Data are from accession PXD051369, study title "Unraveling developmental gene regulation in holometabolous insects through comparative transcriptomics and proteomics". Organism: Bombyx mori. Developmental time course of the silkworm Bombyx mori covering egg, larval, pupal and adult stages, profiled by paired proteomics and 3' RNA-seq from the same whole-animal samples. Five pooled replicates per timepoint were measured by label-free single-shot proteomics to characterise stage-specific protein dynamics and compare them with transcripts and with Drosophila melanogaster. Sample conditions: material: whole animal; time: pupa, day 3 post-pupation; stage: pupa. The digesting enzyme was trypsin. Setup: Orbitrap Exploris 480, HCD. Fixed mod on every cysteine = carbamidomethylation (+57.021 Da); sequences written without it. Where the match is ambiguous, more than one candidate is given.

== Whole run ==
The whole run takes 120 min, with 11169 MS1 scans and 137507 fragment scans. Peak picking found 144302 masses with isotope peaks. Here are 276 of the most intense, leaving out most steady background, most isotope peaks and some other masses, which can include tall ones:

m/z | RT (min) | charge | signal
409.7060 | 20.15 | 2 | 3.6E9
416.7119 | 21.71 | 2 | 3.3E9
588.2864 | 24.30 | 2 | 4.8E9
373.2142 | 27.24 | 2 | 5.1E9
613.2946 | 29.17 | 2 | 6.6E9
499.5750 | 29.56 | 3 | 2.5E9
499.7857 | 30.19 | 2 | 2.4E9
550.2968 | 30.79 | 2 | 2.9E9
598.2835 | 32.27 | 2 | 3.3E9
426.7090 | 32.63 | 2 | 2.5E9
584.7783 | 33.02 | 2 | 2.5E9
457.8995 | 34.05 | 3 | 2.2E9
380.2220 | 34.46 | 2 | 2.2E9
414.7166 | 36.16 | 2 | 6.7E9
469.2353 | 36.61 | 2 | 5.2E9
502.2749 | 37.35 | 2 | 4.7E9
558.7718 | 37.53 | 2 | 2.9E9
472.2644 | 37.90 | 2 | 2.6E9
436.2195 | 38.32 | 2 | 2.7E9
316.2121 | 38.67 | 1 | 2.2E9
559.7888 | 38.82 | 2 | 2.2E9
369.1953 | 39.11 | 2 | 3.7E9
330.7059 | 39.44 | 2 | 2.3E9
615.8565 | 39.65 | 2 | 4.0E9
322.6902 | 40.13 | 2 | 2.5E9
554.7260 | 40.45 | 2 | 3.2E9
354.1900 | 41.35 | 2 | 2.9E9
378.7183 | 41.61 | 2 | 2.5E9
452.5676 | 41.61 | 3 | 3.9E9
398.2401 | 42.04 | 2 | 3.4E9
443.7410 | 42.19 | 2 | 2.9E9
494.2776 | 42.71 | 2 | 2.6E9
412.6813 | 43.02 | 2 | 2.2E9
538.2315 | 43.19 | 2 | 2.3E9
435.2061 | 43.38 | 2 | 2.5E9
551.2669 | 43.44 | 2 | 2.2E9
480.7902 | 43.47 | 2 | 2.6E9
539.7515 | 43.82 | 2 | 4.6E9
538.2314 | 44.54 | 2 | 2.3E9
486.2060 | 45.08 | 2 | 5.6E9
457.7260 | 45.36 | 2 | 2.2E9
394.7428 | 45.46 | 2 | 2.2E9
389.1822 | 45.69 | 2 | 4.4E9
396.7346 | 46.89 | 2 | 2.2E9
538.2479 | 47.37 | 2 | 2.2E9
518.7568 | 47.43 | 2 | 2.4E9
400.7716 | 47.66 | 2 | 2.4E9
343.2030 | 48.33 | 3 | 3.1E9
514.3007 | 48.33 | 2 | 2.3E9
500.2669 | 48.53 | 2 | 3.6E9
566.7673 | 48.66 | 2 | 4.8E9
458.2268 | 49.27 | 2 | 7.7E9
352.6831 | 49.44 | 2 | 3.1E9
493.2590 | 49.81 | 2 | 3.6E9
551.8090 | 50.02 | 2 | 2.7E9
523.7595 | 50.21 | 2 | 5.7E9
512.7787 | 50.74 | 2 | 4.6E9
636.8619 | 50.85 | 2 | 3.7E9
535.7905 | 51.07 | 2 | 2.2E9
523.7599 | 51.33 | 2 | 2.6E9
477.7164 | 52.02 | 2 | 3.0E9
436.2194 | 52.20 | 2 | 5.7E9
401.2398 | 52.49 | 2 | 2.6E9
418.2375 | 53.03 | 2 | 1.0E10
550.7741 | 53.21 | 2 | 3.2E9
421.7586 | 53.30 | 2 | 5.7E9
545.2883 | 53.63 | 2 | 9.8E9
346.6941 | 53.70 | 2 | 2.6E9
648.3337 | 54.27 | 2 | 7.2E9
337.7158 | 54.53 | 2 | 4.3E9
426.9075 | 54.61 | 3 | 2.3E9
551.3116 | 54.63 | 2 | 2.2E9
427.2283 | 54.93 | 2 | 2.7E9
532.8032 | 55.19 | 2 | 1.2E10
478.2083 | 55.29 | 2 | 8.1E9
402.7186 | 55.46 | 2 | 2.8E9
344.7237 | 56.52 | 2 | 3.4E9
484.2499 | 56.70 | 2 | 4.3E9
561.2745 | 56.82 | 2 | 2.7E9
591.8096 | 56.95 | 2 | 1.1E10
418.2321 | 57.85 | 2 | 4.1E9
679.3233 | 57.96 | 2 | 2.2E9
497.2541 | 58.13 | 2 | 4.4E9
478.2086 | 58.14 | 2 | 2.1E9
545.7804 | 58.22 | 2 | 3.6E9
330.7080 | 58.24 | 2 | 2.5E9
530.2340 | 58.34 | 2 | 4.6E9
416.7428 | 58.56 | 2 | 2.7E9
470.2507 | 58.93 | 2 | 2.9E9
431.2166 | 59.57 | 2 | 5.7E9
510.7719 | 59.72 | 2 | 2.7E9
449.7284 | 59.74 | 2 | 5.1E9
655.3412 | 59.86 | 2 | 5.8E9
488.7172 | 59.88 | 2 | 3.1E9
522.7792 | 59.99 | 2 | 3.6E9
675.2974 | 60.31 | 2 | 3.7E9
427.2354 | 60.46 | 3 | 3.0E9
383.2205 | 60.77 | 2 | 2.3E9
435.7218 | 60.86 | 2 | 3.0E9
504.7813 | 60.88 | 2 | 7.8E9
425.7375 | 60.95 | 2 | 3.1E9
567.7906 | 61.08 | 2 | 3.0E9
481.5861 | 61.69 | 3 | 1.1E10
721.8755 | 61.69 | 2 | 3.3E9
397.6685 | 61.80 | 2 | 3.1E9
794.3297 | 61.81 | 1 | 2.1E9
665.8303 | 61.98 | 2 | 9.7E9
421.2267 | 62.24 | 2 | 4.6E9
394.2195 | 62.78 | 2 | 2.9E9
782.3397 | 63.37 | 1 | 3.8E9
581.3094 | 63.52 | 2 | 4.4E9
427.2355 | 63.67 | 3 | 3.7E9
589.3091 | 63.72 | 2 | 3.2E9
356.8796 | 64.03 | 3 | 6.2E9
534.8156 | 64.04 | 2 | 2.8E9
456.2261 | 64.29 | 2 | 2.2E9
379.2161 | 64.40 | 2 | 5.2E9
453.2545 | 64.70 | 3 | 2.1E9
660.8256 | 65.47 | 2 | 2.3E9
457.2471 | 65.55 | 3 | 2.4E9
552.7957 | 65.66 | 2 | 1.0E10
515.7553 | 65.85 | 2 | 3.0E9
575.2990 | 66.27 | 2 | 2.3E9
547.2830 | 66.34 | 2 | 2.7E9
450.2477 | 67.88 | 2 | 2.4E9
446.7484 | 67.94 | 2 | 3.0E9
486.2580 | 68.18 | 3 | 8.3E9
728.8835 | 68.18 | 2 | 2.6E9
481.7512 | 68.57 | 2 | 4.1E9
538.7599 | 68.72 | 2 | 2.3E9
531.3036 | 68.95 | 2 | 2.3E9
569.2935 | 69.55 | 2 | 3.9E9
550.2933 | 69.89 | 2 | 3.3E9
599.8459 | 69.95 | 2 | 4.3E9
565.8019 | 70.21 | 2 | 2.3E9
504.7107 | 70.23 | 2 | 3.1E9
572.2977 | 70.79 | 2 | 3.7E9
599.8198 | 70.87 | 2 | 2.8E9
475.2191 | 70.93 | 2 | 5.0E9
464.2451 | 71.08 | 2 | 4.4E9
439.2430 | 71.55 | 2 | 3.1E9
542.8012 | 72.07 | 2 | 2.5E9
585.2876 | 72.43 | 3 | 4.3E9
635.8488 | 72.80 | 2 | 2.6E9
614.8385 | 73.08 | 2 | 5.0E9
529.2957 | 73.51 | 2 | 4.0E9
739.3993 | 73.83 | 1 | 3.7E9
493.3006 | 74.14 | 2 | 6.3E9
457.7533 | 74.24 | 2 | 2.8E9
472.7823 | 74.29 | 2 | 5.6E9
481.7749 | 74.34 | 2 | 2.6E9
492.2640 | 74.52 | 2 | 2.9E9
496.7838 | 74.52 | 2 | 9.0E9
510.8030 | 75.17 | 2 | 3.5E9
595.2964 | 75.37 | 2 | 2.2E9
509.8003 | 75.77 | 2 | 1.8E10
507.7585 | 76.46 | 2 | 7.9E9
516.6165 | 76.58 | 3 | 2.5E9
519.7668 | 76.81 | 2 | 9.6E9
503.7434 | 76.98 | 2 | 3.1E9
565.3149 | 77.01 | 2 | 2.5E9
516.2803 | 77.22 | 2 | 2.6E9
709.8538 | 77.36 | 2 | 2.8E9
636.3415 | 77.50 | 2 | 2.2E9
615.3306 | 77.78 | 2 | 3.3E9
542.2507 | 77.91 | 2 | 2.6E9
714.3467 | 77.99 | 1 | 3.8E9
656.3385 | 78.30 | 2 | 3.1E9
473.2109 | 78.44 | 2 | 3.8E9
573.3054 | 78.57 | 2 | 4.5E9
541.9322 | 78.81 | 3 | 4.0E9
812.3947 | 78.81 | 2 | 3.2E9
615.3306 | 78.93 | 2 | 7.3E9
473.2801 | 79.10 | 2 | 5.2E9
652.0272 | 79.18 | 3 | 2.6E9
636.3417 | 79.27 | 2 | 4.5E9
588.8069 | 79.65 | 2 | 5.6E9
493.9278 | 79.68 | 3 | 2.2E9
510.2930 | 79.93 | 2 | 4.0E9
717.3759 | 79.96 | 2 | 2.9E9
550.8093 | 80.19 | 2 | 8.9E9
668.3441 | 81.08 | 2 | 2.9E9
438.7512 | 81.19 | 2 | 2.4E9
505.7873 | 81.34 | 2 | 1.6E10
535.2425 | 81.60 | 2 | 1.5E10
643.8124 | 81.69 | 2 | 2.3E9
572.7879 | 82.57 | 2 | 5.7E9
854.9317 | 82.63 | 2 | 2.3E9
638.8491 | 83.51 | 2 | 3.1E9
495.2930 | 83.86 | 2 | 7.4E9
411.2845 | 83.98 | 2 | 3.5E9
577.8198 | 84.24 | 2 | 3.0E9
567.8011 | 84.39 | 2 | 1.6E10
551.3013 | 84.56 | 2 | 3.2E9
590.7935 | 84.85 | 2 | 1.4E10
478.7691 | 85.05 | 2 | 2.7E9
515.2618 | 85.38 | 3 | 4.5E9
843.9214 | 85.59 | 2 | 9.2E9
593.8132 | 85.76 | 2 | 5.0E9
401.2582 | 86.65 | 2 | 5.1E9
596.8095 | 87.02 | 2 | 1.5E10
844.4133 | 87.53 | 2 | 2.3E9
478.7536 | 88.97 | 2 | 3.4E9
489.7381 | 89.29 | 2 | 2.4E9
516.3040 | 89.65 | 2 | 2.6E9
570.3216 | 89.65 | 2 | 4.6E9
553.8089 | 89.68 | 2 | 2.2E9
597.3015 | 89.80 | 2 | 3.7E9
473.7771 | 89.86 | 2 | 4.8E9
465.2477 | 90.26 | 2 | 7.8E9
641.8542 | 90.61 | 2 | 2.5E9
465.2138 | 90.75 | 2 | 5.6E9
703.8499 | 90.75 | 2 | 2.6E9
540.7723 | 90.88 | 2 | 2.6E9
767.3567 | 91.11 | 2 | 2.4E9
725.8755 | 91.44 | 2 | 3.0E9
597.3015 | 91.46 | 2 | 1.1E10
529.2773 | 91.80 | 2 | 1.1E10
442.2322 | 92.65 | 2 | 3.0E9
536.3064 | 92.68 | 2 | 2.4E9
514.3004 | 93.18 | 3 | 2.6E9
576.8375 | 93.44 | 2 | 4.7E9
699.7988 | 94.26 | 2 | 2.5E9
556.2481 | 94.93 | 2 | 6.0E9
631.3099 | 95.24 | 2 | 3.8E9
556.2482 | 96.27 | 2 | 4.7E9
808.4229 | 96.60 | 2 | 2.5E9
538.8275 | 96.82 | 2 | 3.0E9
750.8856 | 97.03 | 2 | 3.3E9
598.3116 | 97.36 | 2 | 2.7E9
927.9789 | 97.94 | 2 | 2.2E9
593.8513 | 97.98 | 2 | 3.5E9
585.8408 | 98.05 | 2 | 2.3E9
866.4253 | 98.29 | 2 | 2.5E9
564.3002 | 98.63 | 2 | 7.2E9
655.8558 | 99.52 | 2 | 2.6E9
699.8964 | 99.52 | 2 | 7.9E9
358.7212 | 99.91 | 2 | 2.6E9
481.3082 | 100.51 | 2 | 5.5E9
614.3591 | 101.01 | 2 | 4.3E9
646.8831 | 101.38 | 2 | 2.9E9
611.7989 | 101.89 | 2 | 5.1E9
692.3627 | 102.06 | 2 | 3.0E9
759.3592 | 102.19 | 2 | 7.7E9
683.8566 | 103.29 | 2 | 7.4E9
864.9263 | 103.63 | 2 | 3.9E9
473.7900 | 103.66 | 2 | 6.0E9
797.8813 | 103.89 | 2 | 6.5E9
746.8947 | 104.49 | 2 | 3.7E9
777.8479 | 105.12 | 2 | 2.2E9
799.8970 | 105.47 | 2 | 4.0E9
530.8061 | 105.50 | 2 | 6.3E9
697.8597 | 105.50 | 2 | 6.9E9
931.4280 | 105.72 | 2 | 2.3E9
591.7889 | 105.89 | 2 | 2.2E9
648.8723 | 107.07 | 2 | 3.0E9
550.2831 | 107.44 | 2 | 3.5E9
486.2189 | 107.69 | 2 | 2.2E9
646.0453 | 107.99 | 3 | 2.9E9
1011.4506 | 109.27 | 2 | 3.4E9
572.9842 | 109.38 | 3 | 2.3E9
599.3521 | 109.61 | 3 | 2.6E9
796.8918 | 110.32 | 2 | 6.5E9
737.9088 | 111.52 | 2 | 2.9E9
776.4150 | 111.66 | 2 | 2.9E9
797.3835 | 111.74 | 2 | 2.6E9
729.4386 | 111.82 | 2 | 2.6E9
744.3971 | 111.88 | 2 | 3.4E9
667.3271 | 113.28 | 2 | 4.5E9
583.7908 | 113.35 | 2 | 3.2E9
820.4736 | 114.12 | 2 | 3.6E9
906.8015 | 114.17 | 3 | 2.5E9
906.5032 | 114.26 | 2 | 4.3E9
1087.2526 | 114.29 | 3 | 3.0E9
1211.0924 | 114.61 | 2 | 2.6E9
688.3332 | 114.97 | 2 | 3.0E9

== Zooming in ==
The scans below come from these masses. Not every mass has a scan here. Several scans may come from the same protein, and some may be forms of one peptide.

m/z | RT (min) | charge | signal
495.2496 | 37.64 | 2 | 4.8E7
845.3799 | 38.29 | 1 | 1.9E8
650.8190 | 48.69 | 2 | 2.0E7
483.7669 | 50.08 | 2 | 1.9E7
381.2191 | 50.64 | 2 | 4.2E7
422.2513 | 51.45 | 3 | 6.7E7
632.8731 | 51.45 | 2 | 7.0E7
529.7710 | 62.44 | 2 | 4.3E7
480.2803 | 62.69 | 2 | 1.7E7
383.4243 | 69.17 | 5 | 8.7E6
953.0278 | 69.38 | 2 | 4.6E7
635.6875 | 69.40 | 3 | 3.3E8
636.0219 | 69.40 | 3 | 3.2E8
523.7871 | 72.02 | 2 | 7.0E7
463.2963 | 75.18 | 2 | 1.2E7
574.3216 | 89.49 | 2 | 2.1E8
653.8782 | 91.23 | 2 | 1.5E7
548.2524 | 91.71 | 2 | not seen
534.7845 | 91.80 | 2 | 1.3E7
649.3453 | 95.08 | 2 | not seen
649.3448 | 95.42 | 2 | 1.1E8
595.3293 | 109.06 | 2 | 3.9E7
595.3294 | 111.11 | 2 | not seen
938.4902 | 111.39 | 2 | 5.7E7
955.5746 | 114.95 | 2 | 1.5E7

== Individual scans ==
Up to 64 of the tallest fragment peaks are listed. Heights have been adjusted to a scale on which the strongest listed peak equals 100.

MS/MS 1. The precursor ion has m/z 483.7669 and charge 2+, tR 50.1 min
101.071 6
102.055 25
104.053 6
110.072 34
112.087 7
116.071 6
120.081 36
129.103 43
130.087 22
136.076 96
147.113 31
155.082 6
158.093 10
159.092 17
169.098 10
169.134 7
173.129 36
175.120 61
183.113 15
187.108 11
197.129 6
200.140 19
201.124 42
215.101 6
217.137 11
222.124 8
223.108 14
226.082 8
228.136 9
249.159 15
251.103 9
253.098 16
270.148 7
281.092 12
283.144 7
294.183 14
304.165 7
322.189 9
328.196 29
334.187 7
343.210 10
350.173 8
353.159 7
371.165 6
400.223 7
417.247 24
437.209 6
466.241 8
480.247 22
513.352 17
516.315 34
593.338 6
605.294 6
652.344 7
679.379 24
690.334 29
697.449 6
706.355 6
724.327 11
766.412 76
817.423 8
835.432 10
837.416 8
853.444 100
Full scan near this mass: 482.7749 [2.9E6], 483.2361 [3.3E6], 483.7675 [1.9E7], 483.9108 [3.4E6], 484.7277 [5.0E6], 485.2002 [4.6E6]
Peptide matches: {"ISSYVIER": "very strong"}
Source protein: Probable Ufm1-specific protease 2 (A0A8R2LZN5)
Explained peaks: [(102.055, "E immonium"), (112.087, "R-NH3 immonium"), (136.076, "Y immonium"), (158.093, "y1-NH3"), (173.129, "a2"), (175.120, "y1"), (183.113, "b2-H2O"), (201.124, "b2"), (223.108, "SY-CO internal"), (251.103, "SY internal"), (270.148, "b3-H2O"), (304.165, "y2"), (350.173, "SYV internal"), (400.223, "y3-NH3"), (417.247, "y3"), (516.315, "y4"), (679.379, "y5"), (766.412, "y6"), (835.432, "y7-H2O"), (853.444, "y7")]

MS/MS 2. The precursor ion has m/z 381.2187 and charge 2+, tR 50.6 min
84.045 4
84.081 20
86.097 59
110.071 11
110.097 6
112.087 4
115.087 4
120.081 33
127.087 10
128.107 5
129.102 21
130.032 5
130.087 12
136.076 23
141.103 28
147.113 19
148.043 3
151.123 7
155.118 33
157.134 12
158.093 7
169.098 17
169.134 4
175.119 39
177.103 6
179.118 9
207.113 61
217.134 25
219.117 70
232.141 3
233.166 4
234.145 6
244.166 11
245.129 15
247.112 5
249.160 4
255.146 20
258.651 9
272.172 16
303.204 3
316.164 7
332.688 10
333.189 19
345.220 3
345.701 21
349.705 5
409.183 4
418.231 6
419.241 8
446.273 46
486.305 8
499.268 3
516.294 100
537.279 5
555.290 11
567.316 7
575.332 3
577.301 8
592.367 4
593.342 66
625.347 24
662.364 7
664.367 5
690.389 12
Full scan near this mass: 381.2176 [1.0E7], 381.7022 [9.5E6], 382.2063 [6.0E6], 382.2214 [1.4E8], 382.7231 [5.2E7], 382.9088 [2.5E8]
Peptide matches: {"APFLTGR": "very strong"}
Source protein: Thioredoxin domain-containing protein 9 (101738690, A0A8R2C7E0)
Explained peaks: [(86.097, "L/I immonium"), (112.087, "R-NH3 immonium"), (120.081, "F immonium"), (141.103, "a2"), (158.093, "y1-NH3"), (169.098, "b2"), (175.119, "y1"), (232.141, "y2"), (316.164, "b3"), (333.189, "y3"), (345.701, "y6(2+)"), (446.273, "y4"), (575.332, "y5-H2O"), (593.342, "y5"), (690.389, "y6")]

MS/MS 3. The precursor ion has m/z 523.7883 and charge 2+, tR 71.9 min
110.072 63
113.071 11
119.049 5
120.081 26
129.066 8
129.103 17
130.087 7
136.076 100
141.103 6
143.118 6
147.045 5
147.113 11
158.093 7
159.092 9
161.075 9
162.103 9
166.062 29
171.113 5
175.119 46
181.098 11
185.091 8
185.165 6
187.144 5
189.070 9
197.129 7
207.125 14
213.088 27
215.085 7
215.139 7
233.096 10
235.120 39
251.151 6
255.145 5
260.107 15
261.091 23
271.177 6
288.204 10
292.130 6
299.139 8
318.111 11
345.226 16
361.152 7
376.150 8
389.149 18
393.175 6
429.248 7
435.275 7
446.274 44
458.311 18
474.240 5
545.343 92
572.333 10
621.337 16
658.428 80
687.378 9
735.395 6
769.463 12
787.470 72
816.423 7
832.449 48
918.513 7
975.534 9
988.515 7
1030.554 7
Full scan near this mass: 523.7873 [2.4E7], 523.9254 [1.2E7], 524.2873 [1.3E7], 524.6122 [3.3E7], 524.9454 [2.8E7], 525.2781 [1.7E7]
Peptide matches: {"AGMEIVTGIR": "very strong"}
Source protein: N-acetylneuraminate lyase (A0A8R2AJ50)
Explained peaks: [(129.066, "b2"), (158.093, "y1-NH3"), (175.119, "y1"), (260.107, "b3"), (271.177, "y2-NH3"), (288.204, "y2"), (318.111, "GME internal"), (345.226, "y3"), (361.152, "a4"), (389.149, "b4"), (429.248, "y4-NH3"), (446.274, "y4"), (545.343, "y5"), (658.428, "y6"), (769.463, "y7-H2O"), (787.470, "y7"), (918.513, "y8"), (975.534, "y9")]
Probably mixed in: YQLHTLENDGLLR (3+), giving b2 292.130, y4 458.311, y6 687.378, y7 816.423, y9 1030.554

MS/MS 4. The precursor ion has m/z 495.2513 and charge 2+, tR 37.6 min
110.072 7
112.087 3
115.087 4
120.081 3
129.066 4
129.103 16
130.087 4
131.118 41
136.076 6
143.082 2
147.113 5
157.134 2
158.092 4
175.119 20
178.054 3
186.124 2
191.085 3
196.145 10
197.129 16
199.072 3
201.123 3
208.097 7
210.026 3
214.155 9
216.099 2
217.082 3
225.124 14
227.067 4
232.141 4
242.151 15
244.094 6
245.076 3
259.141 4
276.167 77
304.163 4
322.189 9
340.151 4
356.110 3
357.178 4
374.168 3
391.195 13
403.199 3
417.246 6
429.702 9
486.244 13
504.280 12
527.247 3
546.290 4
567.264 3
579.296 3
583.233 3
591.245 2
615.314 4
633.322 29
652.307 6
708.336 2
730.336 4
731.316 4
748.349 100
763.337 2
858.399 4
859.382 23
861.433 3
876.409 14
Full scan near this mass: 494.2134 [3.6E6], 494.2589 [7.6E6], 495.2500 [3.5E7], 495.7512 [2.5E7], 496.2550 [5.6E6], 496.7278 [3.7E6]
Peptide matches: {"QIDSEIER": "very strong"}
Source protein: Thioredoxin domain-containing protein 9 (101738690, A0A8R2C7E0)
Explained peaks: [(112.087, "R-NH3 immonium"), (158.092, "y1-NH3"), (175.119, "y1"), (214.155, "a2"), (225.124, "b2-NH3"), (242.151, "b2"), (304.163, "y2"), (340.151, "b3-NH3"), (357.178, "b3"), (417.246, "y3"), (486.244, "precursor-H2O(2+)"), (546.290, "y4"), (615.314, "y5-H2O"), (633.322, "y5"), (730.336, "y6-H2O"), (731.316, "y6-NH3"), (748.349, "y6"), (861.433, "y7")]

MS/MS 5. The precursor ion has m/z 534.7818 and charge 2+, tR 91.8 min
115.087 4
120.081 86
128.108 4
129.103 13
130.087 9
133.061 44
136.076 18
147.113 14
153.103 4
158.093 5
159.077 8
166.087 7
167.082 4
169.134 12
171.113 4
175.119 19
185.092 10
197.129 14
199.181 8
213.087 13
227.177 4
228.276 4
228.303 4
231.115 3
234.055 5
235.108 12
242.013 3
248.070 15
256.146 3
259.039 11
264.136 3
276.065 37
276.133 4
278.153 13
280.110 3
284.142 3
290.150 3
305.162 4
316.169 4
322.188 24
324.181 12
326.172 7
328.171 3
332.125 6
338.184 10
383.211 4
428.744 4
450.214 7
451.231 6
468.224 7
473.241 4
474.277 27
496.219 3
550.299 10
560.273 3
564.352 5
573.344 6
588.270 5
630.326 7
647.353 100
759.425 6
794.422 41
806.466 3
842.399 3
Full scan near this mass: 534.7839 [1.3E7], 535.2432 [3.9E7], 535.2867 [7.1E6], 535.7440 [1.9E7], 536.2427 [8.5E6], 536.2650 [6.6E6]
Peptide matches: {"[+26.0157]-EGPWVPVMK": "weak"}
Source protein: N-acetylneuraminate lyase (A0A8R2AJ50), if the peptide is right
Explained peaks: [(129.103, "y1-H2O"), (130.087, "y1-NH3"), (147.113, "y1"), (185.092, "a2"), (213.087, "b2"), (278.153, "y2"), (428.744, "y7(2+)"), (468.224, "a4"), (474.277, "y4"), (496.219, "b4"), (573.344, "y5"), (759.425, "y6")]

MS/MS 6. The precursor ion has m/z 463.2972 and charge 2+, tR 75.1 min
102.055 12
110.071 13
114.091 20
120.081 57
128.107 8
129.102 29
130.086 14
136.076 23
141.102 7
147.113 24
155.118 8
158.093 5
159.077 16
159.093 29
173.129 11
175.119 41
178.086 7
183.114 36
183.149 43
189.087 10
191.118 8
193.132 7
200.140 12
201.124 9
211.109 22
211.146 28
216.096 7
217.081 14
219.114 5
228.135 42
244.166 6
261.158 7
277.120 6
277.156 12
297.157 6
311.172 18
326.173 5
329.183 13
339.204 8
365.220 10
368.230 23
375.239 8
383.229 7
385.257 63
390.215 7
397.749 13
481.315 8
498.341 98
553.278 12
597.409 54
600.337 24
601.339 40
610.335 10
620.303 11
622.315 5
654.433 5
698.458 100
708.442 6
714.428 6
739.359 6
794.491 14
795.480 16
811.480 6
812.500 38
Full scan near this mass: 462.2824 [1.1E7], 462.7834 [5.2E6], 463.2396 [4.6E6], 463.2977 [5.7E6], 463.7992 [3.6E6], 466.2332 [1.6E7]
Peptide matches: {"LNTVLPLR": "very strong"}
Source protein: Probable Ufm1-specific protease 2 (A0A8R2LZN5)
Explained peaks: [(158.093, "y1-NH3"), (173.129, "TV-CO internal"), (175.119, "y1"), (183.114, "TV-H2O internal"), (183.149, "LP-CO internal"), (200.140, "a2"), (201.124, "TV internal"), (211.109, "b2-NH3"), (211.146, "LP internal"), (216.096, "NT internal"), (228.135, "b2"), (311.172, "b3-H2O"), (329.183, "b3"), (368.230, "y3-NH3"), (385.257, "y3"), (397.749, "y7-H2O(2+)"), (481.315, "y4-NH3"), (498.341, "y4"), (597.409, "y5"), (698.458, "y6"), (794.491, "y7-H2O"), (795.480, "y7-NH3"), (812.500, "y7")]

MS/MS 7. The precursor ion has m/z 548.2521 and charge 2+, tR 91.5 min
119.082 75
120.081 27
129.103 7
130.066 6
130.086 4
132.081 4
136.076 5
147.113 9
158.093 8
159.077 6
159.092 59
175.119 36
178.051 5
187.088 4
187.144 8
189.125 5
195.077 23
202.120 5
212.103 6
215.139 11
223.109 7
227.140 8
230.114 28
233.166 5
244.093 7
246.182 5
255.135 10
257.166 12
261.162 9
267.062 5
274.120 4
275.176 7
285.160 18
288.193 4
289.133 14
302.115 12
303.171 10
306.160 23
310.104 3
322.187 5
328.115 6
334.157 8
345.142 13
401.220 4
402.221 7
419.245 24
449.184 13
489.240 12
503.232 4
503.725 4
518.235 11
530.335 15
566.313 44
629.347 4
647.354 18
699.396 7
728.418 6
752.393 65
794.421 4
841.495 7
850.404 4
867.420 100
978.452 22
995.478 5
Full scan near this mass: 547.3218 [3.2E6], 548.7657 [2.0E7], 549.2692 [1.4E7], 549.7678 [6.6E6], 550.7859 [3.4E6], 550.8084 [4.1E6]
Peptide matches: no confident match

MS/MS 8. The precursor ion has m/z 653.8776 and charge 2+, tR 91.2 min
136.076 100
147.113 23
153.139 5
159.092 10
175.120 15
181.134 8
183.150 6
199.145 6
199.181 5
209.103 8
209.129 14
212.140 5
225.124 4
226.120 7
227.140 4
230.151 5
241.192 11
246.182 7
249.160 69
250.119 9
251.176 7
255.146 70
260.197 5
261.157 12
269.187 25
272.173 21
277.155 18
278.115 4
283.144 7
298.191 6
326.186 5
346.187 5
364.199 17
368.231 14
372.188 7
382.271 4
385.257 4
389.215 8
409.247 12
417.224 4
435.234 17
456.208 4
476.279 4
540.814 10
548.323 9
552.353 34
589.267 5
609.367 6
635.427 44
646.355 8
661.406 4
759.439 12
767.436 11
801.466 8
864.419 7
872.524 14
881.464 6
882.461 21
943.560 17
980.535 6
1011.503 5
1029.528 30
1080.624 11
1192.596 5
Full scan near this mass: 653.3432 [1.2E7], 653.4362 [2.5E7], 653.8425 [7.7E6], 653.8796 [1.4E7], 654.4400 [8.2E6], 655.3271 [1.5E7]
Peptide matches: {"[+42.0106]-IAHAILSAVQNK": "moderate"}
Source protein: N-acetylneuraminate lyase (A0A8R2AJ50), if the peptide is right
Explained peaks: [(147.113, "y1"), (199.145, "a2"), (209.129, "b2-H2O"), (227.140, "b2"), (261.157, "y2"), (346.187, "b3-H2O"), (364.199, "b3"), (372.188, "y3-NH3"), (389.215, "y3"), (417.224, "b4-H2O"), (435.234, "b4"), (540.814, "y10(2+)"), (548.323, "b5"), (646.355, "y6"), (661.406, "b6"), (759.439, "y7"), (801.466, "b8-H2O"), (872.524, "y8"), (943.560, "y9"), (1080.624, "y10")]

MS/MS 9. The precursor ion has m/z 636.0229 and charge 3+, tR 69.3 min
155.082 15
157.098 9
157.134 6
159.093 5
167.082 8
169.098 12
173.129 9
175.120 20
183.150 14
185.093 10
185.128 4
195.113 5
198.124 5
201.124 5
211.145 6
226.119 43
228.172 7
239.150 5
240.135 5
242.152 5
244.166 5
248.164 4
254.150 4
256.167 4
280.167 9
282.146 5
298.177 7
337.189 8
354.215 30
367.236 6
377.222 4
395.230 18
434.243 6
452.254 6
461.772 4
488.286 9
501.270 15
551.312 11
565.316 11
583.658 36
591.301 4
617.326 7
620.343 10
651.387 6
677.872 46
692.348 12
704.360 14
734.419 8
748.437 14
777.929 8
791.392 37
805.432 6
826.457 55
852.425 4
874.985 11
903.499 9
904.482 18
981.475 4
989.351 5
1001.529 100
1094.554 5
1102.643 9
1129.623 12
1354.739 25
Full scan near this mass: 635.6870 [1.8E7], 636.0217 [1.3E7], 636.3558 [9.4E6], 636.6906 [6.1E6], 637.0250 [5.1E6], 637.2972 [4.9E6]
Peptide matches: {"VGPPSLPQKPLSSEAIER at M+1": "very strong"}
Source protein: N-acetylneuraminate lyase (A0A8R2AJ50)
Explained peaks: [(155.082, "GP internal"), (157.098, "b2"), (157.134, "AI-CO internal"), (167.082, "PS-H2O internal"), (173.129, "SL-CO internal"), (175.120, "y1"), (183.150, "LP-CO internal"), (185.093, "PS internal"), (185.128, "AI internal"), (195.113, "PP internal"), (198.124, "PQ-CO internal"), (201.124, "SL internal"), (211.145, "LP internal"), (226.119, "PQ internal"), (254.150, "b3"), (280.167, "PSL-H2O internal"), (282.146, "PPS internal"), (298.177, "PSL internal"), (354.215, "PQK internal"), (395.230, "PPSL internal"), (488.286, "y4"), (501.270, "y9(2+)"), (565.316, "y10(2+)"), (583.658, "y16(3+)"), (617.326, "y5"), (620.343, "y11-H2O(2+)"), (651.387, "PSLPQK internal"), (677.872, "y12(2+)"), (704.360, "y6"), (734.419, "y13(2+)"), (777.929, "y14(2+)"), (791.392, "y7"), (826.457, "y15(2+)"), (874.985, "y16(2+)"), (903.499, "y17(2+)"), (904.482, "y8"), (1001.529, "y9"), (1129.623, "y10"), (1354.739, "y12")]

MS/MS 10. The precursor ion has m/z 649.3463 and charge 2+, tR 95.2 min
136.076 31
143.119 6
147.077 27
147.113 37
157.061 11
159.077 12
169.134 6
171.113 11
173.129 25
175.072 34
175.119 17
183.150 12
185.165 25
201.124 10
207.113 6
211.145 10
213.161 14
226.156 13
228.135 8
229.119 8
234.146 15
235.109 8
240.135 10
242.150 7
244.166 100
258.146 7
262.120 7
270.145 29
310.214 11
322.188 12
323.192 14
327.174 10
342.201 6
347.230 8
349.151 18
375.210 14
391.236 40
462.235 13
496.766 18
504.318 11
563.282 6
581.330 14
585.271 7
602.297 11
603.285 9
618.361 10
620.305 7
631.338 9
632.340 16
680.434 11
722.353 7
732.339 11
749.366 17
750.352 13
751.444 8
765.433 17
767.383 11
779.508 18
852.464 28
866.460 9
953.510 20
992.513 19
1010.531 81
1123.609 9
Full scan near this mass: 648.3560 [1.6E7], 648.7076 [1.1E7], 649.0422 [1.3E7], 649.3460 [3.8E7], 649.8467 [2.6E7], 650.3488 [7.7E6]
Peptide matches: {"SSIGTSFNLFPK": "very strong"}
Source protein: N-acetylneuraminate lyase (A0A8R2AJ50)
Explained peaks: [(143.119, "IG-CO internal"), (147.077, "a2"), (147.113, "y1"), (157.061, "b2-H2O"), (159.077, "GT internal"), (171.113, "IG internal"), (173.129, "SI-CO internal"), (175.072, "b2"), (201.124, "SI internal"), (207.113, "SF-CO internal"), (226.156, "y2-H2O"), (228.135, "NL internal"), (235.109, "SF internal"), (240.135, "SIG-H2O internal"), (244.166, "y2"), (258.146, "SIG internal"), (262.120, "FN internal"), (270.145, "b3-H2O"), (349.151, "SFN internal"), (391.236, "y3"), (462.235, "SFNL internal"), (496.766, "y9-H2O(2+)"), (504.318, "y4"), (618.361, "y5"), (765.433, "y6"), (852.464, "y7"), (953.510, "y8"), (992.513, "y9-H2O"), (1010.531, "y9"), (1123.609, "y10")]
Probably mixed in: VLEKPIVIDADGLYAISK (3+), giving b2 213.161, y2 234.146, b3 342.201, y3 347.230, y5 581.330, b6 680.434, b7 779.508, y8 866.460

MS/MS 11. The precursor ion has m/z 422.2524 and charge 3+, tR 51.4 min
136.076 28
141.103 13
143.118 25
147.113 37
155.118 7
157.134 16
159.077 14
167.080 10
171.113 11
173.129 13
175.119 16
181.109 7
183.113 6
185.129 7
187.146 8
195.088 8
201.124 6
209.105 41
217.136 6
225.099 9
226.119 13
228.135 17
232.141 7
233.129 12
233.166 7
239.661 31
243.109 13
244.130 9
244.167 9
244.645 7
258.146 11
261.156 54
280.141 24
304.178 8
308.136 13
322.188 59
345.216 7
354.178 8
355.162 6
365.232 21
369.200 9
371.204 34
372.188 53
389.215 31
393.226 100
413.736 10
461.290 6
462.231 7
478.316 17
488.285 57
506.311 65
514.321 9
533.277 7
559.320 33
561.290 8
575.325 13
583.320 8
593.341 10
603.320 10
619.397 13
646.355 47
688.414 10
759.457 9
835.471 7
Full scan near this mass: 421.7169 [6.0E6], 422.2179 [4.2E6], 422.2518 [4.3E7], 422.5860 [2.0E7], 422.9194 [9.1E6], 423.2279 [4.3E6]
Peptide matches: {"IAHAILSAVQNK": "very strong"}
Source protein: N-acetylneuraminate lyase (A0A8R2AJ50)
Explained peaks: [(143.118, "AV-CO internal"), (147.113, "y1"), (157.134, "a2"), (159.077, "SA internal"), (171.113, "AV internal"), (173.129, "LS-CO internal"), (181.109, "AH-CO internal"), (183.113, "LS-H2O internal"), (185.129, "b2"), (201.124, "LS internal"), (209.105, "AH internal"), (228.135, "VQ internal"), (243.109, "QN internal"), (244.130, "y2-NH3"), (244.645, "y4(2+)"), (258.146, "SAV internal"), (261.156, "y2"), (280.141, "AHA internal"), (304.178, "b3-H2O"), (322.188, "b3"), (365.232, "a4"), (371.204, "y3-H2O"), (372.188, "y3-NH3"), (389.215, "y3"), (393.226, "b4"), (478.316, "a5"), (488.285, "y4"), (506.311, "b5"), (559.320, "y5"), (619.397, "b6"), (646.355, "y6"), (688.414, "b7-H2O"), (759.457, "b8-H2O")]

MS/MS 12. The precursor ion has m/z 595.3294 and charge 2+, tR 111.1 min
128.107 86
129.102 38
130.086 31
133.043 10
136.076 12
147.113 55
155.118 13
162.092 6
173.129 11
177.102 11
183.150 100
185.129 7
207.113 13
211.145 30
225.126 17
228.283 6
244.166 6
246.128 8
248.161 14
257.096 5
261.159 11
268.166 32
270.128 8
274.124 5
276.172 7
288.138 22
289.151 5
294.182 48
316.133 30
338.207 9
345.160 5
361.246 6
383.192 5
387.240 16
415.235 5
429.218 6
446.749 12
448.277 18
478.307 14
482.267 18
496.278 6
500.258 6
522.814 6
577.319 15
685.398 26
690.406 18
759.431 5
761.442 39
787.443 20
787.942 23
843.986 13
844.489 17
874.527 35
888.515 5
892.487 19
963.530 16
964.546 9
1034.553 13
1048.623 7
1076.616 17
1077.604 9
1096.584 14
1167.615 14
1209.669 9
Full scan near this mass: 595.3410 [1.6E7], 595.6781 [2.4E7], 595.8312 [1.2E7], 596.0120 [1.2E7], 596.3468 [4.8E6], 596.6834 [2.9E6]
Peptide matches: {"[+42.0106]-LCLAIESLTK": "strong"}
Source protein: N-acetylneuraminate lyase (A0A8R2AJ50)
Explained peaks: [(128.107, "a1"), (129.102, "y1-H2O"), (130.086, "y1-NH3"), (133.043, "C(cam) immonium"), (147.113, "y1"), (248.161, "y2"), (288.138, "a2"), (316.133, "b2"), (345.160, "CLA internal"), (361.246, "y3"), (429.218, "b3"), (448.277, "y4"), (500.258, "b4"), (577.319, "y5"), (690.406, "y6"), (761.442, "y7"), (874.527, "y8"), (1034.553, "y9")]

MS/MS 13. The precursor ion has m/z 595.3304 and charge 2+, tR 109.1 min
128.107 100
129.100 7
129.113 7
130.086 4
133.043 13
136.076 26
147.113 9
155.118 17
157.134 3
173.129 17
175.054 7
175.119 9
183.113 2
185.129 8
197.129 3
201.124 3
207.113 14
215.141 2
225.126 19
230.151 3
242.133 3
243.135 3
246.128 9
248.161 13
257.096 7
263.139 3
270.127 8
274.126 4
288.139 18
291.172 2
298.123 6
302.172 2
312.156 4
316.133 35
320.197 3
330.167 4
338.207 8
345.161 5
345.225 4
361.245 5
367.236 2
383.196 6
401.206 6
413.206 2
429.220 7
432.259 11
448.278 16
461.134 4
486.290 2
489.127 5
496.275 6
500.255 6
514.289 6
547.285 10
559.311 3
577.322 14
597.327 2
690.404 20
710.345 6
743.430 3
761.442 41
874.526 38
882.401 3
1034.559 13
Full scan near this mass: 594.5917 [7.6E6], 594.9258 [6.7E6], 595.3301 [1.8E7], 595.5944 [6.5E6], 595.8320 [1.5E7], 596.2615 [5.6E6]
The same precursor as scan 12, but 2 min earlier. Recurring here: scan 12's y2, y3, y4, y5, y6, y7, y8 and y9.
Peptide matches: {"[+42.0106]-LCLAIESLTK": "strong"}
Source protein: N-acetylneuraminate lyase (A0A8R2AJ50)
Explained peaks: [(128.107, "a1"), (130.086, "y1-NH3"), (133.043, "C(cam) immonium"), (147.113, "y1"), (157.134, "LA-CO internal"), (173.129, "SL-CO internal"), (183.113, "SL-H2O internal"), (185.129, "LA internal"), (197.129, "LT-H2O internal"), (201.124, "SL internal"), (215.141, "LT internal"), (225.126, "IE-H2O internal"), (230.151, "y2-H2O"), (243.135, "IE internal"), (248.161, "y2"), (288.139, "a2"), (298.123, "b2-H2O"), (302.172, "SLT internal"), (312.156, "IES-H2O internal"), (316.133, "b2"), (330.167, "IES internal"), (345.161, "CLA internal"), (361.245, "y3"), (401.206, "AIES internal"), (429.220, "b3"), (448.278, "y4"), (500.255, "b4"), (559.311, "y5-H2O"), (577.322, "y5"), (690.404, "y6"), (743.430, "y7-H2O"), (761.442, "y7"), (874.526, "y8"), (1034.559, "y9")]

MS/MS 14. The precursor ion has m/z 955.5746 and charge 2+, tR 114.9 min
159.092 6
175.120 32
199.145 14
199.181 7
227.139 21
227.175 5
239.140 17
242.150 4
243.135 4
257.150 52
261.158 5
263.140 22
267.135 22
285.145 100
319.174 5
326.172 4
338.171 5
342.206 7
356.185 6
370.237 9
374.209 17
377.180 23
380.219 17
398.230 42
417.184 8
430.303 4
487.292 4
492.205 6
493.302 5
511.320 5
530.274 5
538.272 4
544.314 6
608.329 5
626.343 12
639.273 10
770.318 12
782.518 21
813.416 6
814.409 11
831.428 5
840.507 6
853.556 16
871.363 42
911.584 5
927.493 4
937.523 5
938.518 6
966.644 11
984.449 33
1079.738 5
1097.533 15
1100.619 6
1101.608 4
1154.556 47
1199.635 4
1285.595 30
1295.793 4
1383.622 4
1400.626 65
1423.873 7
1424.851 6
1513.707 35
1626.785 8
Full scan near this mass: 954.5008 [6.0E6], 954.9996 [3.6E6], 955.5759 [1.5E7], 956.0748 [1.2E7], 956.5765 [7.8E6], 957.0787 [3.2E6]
Peptide matches: {"[+42.0106]-ALFLGADTLLAPAALLGIK": "weak"}
Source protein: N-acetylneuraminate lyase (A0A8R2AJ50), if the peptide is right
Explained peaks: [(199.145, "a2"), (227.139, "b2"), (374.209, "b3"), (430.303, "y4"), (487.292, "b4"), (544.314, "b5"), (782.518, "y8"), (813.416, "b8-H2O"), (831.428, "b8"), (853.556, "y9"), (966.644, "y10"), (1079.738, "y11"), (1295.793, "y13"), (1423.873, "y15")]

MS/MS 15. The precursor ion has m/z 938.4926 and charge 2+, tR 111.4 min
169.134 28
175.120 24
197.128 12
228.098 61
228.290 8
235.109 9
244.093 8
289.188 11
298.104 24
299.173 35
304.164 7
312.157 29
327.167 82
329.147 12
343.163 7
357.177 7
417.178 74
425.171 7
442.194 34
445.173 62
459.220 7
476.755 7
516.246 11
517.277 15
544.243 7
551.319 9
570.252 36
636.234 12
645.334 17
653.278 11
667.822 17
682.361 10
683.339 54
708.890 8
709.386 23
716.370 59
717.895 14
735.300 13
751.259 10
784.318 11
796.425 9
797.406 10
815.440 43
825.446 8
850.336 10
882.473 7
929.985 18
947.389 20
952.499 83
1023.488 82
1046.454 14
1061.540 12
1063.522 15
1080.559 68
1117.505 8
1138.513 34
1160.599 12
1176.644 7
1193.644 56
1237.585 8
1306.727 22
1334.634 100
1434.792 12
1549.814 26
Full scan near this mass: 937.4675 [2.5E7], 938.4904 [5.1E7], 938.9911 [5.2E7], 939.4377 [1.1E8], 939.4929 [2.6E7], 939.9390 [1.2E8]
Peptide matches: {"[+42.0106]-ANVDQLLQHVAQNVER": "very strong"}
Source protein: Thioredoxin domain-containing protein 9 (101738690, A0A8R2C7E0)
Explained peaks: [(175.120, "y1"), (228.098, "b2"), (244.093, "DQ internal"), (299.173, "a3"), (304.164, "y2"), (327.167, "b3"), (329.147, "NVD internal"), (343.163, "VDQ internal"), (357.177, "DQL internal"), (425.171, "b4-NH3"), (442.194, "b4"), (476.755, "y8(2+)"), (517.277, "y4"), (570.252, "b5"), (645.334, "y5"), (683.339, "b6"), (708.890, "y12-H2O(2+)"), (709.386, "y12-NH3(2+)"), (716.370, "y6"), (717.895, "y12(2+)"), (796.425, "b7"), (815.440, "y7"), (929.985, "precursor-NH3(2+)"), (952.499, "y8"), (1061.540, "b9"), (1063.522, "y9-NH3"), (1080.559, "y9"), (1160.599, "b10"), (1193.644, "y10"), (1306.727, "y11"), (1434.792, "y12"), (1549.814, "y13")]

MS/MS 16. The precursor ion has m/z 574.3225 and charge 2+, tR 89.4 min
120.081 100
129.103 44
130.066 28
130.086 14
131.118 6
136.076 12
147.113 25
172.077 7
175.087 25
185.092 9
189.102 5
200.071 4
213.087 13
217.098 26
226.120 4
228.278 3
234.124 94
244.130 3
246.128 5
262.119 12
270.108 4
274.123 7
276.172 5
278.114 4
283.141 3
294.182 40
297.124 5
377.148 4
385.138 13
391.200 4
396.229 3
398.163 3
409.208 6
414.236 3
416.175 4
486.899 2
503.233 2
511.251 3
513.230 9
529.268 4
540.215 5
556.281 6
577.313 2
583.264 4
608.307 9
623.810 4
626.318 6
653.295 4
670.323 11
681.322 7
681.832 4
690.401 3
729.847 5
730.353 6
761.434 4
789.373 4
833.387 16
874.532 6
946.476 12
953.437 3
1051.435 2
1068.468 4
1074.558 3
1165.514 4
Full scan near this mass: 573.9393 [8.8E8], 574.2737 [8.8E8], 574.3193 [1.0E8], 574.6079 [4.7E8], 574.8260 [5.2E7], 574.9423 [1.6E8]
Compared with scan 12, this peptide measures about 42.01 Da lighter. Recurring here: that scan's y1, y5, y6, y7 and y8. Shifted by that mass: that scan's b2 to 274.123.
Peptide matches: {"LCLAIESLTK": "moderate"}
Source protein: N-acetylneuraminate lyase (A0A8R2AJ50), if the peptide is right
Explained peaks: [(129.103, "y1-H2O"), (130.086, "y1-NH3"), (147.113, "y1"), (246.128, "a2"), (274.123, "b2"), (577.313, "y5"), (690.401, "y6"), (761.434, "y7"), (874.532, "y8")]
Probably mixed in: NFPDGDKLYNFDFK (3+), giving b2 262.119, y2 294.182, y3 409.208, y5 670.323, y6 833.387, y8 1074.558

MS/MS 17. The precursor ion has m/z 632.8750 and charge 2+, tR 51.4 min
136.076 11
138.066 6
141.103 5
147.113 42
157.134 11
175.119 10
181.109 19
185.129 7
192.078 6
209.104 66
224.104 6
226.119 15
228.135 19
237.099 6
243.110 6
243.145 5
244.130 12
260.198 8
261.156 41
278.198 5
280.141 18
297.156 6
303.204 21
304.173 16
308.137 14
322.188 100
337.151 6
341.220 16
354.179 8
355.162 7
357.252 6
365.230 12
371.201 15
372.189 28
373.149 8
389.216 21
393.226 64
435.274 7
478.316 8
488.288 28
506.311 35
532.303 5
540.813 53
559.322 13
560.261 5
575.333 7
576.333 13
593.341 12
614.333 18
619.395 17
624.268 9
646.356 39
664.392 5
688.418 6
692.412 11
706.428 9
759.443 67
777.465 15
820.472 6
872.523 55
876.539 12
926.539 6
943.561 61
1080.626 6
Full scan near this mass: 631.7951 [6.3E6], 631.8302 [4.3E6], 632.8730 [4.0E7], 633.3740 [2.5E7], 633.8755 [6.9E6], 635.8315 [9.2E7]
Same neutral mass as scan 11, in a different charge state and at about the same time. Recurring here: scan 11's b5, b6, y1, y2, y3, y4, y5 and y6.
Peptide matches: {"IAHAILSAVQNK": "very strong"}
Source protein: N-acetylneuraminate lyase (A0A8R2AJ50)
Explained peaks: [(147.113, "y1"), (157.134, "a2"), (181.109, "AH-CO internal"), (185.129, "b2"), (209.104, "AH internal"), (228.135, "VQ internal"), (243.110, "QN internal"), (243.145, "y2-H2O"), (244.130, "y2-NH3"), (261.156, "y2"), (280.141, "AHA internal"), (322.188, "b3"), (365.230, "a4"), (372.189, "y3-NH3"), (389.216, "y3"), (393.226, "b4"), (435.274, "HAIL internal"), (478.316, "a5"), (488.288, "y4"), (506.311, "b5"), (532.303, "y10-NH3(2+)"), (540.813, "y10(2+)"), (559.322, "y5"), (576.333, "y11(2+)"), (619.395, "b6"), (646.356, "y6"), (688.418, "b7-H2O"), (706.428, "b7"), (759.443, "y7"), (777.465, "b8"), (872.523, "y8"), (876.539, "b9"), (926.539, "y9-NH3"), (943.561, "y9"), (1080.626, "y10")]

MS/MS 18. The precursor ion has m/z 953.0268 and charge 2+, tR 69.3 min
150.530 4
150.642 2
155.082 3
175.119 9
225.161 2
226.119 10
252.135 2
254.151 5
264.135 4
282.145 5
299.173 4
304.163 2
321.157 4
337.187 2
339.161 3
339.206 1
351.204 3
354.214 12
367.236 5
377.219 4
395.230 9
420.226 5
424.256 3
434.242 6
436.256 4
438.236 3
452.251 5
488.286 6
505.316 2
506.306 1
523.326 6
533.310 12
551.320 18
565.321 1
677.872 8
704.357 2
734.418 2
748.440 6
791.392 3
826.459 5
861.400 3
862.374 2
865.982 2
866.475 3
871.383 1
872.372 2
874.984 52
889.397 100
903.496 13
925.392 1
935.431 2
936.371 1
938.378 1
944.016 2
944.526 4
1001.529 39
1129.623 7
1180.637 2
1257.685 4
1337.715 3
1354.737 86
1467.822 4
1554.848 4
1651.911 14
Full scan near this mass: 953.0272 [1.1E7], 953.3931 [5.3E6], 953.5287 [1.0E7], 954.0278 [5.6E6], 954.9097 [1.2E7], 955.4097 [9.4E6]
Peptide matches: {"VGPPSLPQKPLSSEAIER": "very strong"}
Source protein: N-acetylneuraminate lyase (A0A8R2AJ50)
Explained peaks: [(155.082, "GP internal"), (175.119, "y1"), (226.119, "PQ internal"), (252.135, "GPP internal"), (254.151, "b3"), (264.135, "PPS-H2O internal"), (282.145, "PPS internal"), (304.163, "y2"), (339.206, "LPQ internal"), (351.204, "b4"), (354.214, "PQK internal"), (395.230, "PPSL internal"), (420.226, "b5-H2O"), (438.236, "b5"), (488.286, "y4"), (523.326, "a6"), (533.310, "b6-H2O"), (551.320, "b6"), (565.321, "y10(2+)"), (677.872, "y12(2+)"), (704.357, "y6"), (734.418, "y13(2+)"), (791.392, "y7"), (826.459, "y15(2+)"), (865.982, "b17(2+)"), (866.475, "y16-NH3(2+)"), (874.984, "y16(2+)"), (903.496, "y17(2+)"), (944.016, "precursor-H2O(2+)"), (944.526, "precursor-H2O(2+) isotope"), (1001.529, "y9"), (1129.623, "y10"), (1257.685, "y11"), (1337.715, "y12-NH3"), (1354.737, "y12"), (1467.822, "y13"), (1554.848, "y14"), (1651.911, "y15")]

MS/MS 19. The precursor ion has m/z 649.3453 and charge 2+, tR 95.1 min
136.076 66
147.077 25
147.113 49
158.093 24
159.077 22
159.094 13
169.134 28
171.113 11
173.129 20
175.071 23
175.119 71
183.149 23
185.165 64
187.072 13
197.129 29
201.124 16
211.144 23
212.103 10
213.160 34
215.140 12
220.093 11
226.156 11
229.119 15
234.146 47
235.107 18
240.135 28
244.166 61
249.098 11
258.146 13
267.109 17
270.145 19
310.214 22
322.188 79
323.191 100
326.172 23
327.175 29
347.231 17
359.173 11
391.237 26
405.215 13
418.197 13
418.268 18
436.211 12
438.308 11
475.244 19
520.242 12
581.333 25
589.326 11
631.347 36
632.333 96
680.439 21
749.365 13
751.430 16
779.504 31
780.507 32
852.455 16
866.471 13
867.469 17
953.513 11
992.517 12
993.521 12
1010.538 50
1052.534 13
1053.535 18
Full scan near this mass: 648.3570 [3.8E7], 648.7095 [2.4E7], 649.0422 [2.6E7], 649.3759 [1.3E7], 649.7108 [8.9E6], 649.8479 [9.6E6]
The same precursor as scan 10 and at about the same time. Recurring here: that scan's b2, y1, y2, y3, y7, y8 and y9.
Peptide matches: {"SSIGTSFNLFPK": "very strong"}
Source protein: N-acetylneuraminate lyase (A0A8R2AJ50)
Explained peaks: [(147.077, "a2"), (147.113, "y1"), (175.071, "b2"), (226.156, "y2-H2O"), (244.166, "y2"), (270.145, "b3-H2O"), (391.237, "y3"), (852.455, "y7"), (953.513, "y8"), (992.517, "y9-H2O"), (993.521, "y9-H2O isotope"), (1010.538, "y9")]
Probably mixed in: VLEKPIVIDADGLYAISK (3+), giving b2 213.160, y2 234.146, y3 347.231, y4 418.268, y5 581.333, b6 680.439, b7 779.504, y10 1052.534

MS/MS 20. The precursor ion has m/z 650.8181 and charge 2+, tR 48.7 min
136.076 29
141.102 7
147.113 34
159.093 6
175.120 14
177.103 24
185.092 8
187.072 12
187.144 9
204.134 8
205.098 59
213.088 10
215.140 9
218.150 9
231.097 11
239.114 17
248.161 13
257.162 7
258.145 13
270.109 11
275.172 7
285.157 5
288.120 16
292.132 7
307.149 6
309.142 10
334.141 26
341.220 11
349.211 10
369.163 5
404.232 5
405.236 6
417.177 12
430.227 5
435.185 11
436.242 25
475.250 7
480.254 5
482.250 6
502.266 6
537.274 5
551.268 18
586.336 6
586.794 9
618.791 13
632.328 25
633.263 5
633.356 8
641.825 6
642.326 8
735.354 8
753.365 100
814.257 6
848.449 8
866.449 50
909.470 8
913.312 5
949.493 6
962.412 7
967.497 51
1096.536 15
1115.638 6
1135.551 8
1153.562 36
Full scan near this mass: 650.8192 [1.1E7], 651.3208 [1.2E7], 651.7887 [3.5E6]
Peptide matches: {"FGETLTTDSTTK": "very strong"}
Source protein: Probable Ufm1-specific protease 2 (A0A8R2LZN5)
Explained peaks: [(147.113, "y1"), (177.103, "a2"), (187.072, "GE internal"), (187.144, "TL-CO internal"), (205.098, "b2"), (213.088, "ET-H2O internal"), (215.140, "TL internal"), (231.097, "ET internal"), (248.161, "y2"), (270.109, "GET-H2O internal"), (288.120, "GET internal"), (334.141, "b3"), (349.211, "y3"), (417.177, "b4-H2O"), (435.185, "b4"), (436.242, "y4"), (475.250, "y9-H2O(2+)"), (551.268, "y5"), (735.354, "y7-H2O"), (753.365, "y7"), (866.449, "y8"), (949.493, "y9-H2O"), (967.497, "y9"), (1096.536, "y10"), (1135.551, "y11-H2O"), (1153.562, "y11")]

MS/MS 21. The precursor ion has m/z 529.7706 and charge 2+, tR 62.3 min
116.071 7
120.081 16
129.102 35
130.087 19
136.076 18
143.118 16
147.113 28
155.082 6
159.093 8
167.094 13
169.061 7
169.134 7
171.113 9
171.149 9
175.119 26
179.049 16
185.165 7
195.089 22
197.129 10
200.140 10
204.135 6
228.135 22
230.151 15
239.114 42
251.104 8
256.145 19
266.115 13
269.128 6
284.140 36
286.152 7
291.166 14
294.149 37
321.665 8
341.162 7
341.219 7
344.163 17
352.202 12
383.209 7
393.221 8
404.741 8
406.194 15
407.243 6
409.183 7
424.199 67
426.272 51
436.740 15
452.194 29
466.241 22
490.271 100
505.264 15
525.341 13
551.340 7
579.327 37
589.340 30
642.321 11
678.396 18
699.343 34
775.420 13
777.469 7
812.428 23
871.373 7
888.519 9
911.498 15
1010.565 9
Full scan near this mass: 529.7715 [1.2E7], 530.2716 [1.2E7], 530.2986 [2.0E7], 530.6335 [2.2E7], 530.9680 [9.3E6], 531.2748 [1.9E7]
Peptide matches: {"EGPWVPVM[+15.9949]K": "very strong"}
Source protein: N-acetylneuraminate lyase (A0A8R2AJ50)
Explained peaks: [(129.102, "y1-H2O"), (130.087, "y1-NH3"), (147.113, "y1"), (159.093, "W immonium"), (169.061, "b2-H2O"), (230.151, "y2-CH4SO"), (266.115, "b3-H2O"), (294.149, "y2"), (341.162, "GPW internal"), (344.163, "PVM[+15.9949] internal"), (383.209, "PWV internal"), (393.221, "y3"), (404.741, "y7-CH4SO(2+)"), (426.272, "y4-CH4SO"), (436.740, "y7(2+)"), (452.194, "b4-H2O"), (490.271, "y4"), (525.341, "y5-CH4SO"), (579.327, "PWVPV internal"), (589.340, "y5"), (775.420, "y6")]

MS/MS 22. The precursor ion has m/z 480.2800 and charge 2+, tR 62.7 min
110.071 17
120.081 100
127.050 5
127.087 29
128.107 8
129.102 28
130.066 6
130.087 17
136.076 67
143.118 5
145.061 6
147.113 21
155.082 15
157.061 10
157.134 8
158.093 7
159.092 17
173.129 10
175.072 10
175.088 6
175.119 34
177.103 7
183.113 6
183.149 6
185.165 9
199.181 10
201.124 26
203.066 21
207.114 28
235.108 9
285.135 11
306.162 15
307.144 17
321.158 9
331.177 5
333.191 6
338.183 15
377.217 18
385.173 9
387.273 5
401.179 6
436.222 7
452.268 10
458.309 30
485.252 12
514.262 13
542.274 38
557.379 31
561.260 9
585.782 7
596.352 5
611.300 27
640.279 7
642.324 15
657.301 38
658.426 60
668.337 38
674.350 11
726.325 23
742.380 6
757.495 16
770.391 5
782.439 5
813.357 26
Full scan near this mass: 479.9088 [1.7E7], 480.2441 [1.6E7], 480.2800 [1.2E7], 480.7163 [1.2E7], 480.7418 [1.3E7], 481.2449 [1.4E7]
Peptide matches: {"SDVTVALVR": "very strong"}
Source protein: Probable Ufm1-specific protease 2 (A0A8R2LZN5)
Explained peaks: [(158.093, "y1-NH3"), (175.072, "a2"), (175.119, "y1"), (203.066, "b2"), (385.173, "b4-H2O"), (387.273, "y3"), (458.309, "y4"), (557.379, "y5"), (658.426, "y6"), (757.495, "y7")]
Probably mixed in: FSDMFTGR (2+), giving b2 235.108, y3 333.191, y5 611.300, y6 726.325, y7 813.357

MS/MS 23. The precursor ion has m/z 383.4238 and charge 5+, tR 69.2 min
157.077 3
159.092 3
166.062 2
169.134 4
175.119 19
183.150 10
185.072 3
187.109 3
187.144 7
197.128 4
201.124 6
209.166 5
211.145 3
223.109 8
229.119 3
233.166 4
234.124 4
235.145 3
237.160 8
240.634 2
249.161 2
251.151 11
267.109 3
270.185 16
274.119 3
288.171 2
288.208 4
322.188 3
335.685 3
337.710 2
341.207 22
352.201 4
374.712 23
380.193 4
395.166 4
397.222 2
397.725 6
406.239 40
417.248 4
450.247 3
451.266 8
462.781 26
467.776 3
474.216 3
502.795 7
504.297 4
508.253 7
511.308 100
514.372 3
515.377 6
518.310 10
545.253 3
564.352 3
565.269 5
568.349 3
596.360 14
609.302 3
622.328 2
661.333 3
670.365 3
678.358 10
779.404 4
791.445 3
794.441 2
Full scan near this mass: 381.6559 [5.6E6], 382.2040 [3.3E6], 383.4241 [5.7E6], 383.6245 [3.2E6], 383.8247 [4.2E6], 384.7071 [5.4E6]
Peptide matches: {"TLHEQLGLPLHRPVFR": "very strong"}
Source protein: Probable Ufm1-specific protease 2 (A0A8R2LZN5)
Explained peaks: [(175.119, "y1"), (183.150, "LP-CO internal"), (187.144, "a2"), (197.128, "b2-H2O"), (211.145, "LP internal"), (251.151, "LH internal"), (267.109, "HE internal"), (322.188, "y2"), (337.710, "y5(2+)"), (341.207, "y8(3+)"), (352.201, "b3"), (380.193, "LHE internal"), (395.166, "HEQ internal"), (397.725, "y6-NH3(2+)"), (406.239, "y6(2+)"), (462.781, "y7(2+)"), (502.795, "y8-NH3(2+)"), (508.253, "LHEQ internal"), (511.308, "y8(2+)"), (518.310, "y4"), (596.360, "y10(2+)"), (609.302, "b5"), (779.404, "b7"), (794.441, "y6-NH3")]

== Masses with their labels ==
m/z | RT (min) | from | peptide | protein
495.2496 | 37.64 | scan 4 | QIDSEIER | Thioredoxin domain-containing protein 9 (A0A8R2C7E0)
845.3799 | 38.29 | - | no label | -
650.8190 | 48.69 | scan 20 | FGETLTTDSTTK | Probable Ufm1-specific protease 2 (A0A8R2LZN5)
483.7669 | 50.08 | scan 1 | ISSYVIER | Probable Ufm1-specific protease 2 (A0A8R2LZN5)
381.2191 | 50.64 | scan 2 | APFLTGR | Thioredoxin domain-containing protein 9 (A0A8R2C7E0)
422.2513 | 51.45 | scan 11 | IAHAILSAVQNK | N-acetylneuraminate lyase (A0A8R2AJ50)
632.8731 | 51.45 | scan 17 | IAHAILSAVQNK | N-acetylneuraminate lyase (A0A8R2AJ50)
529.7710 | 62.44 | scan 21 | EGPWVPVM[+15.9949]K | N-acetylneuraminate lyase (A0A8R2AJ50)
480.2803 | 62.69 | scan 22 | SDVTVALVR | Probable Ufm1-specific protease 2 (A0A8R2LZN5)
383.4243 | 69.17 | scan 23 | TLHEQLGLPLHRPVFR | Probable Ufm1-specific protease 2 (A0A8R2LZN5)
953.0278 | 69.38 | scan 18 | VGPPSLPQKPLSSEAIER | N-acetylneuraminate lyase (A0A8R2AJ50)
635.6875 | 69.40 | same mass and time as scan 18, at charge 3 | VGPPSLPQKPLSSEAIER | N-acetylneuraminate lyase (A0A8R2AJ50)
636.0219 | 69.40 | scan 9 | VGPPSLPQKPLSSEAIER at M+1 | N-acetylneuraminate lyase (A0A8R2AJ50)
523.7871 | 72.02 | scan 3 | AGMEIVTGIR | N-acetylneuraminate lyase (A0A8R2AJ50)
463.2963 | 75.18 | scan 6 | LNTVLPLR | Probable Ufm1-specific protease 2 (A0A8R2LZN5)
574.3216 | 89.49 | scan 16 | LCLAIESLTK (uncertain) | N-acetylneuraminate lyase (A0A8R2AJ50), if the peptide is right
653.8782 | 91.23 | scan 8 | [+42.0106]-IAHAILSAVQNK (uncertain) | N-acetylneuraminate lyase (A0A8R2AJ50), if the peptide is right
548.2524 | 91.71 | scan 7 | no label | -
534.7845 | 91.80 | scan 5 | [+26.0157]-EGPWVPVMK (only a guess) | N-acetylneuraminate lyase (A0A8R2AJ50), if the peptide is right
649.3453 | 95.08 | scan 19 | SSIGTSFNLFPK | N-acetylneuraminate lyase (A0A8R2AJ50)
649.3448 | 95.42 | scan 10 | SSIGTSFNLFPK | N-acetylneuraminate lyase (A0A8R2AJ50)
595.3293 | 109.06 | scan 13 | [+42.0106]-LCLAIESLTK | N-acetylneuraminate lyase (A0A8R2AJ50)
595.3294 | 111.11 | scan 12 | [+42.0106]-LCLAIESLTK | N-acetylneuraminate lyase (A0A8R2AJ50)
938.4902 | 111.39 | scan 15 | [+42.0106]-ANVDQLLQHVAQNVER | Thioredoxin domain-containing protein 9 (A0A8R2C7E0)
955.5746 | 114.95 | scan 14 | [+42.0106]-ALFLGADTLLAPAALLGIK (only a guess) | N-acetylneuraminate lyase (A0A8R2AJ50), if the peptide is right

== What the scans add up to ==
- Scans 1, 6, 20, 22 and 23: 5 peptides of Probable Ufm1-specific protease 2 (A0A8R2LZN5). These scans cover residues 7-14, 74-85, 140-147, 352-367 and 394-402 of its 589 residues.
- Scans 2, 4 and 15: 3 peptides of Thioredoxin domain-containing protein 9 (101738690, A0A8R2C7E0). These scans cover residues 2-25 and 121-127 of its 215 residues.
- Scans 3, 9, 10, 11, 12, 13, 17, 18, 19 and 21: 6 peptides of N-acetylneuraminate lyase (A0A8R2AJ50). These scans cover residues 210-233 and 245-291 of its 302 residues. Scans 5, 8, 14 and 16 may belong here too.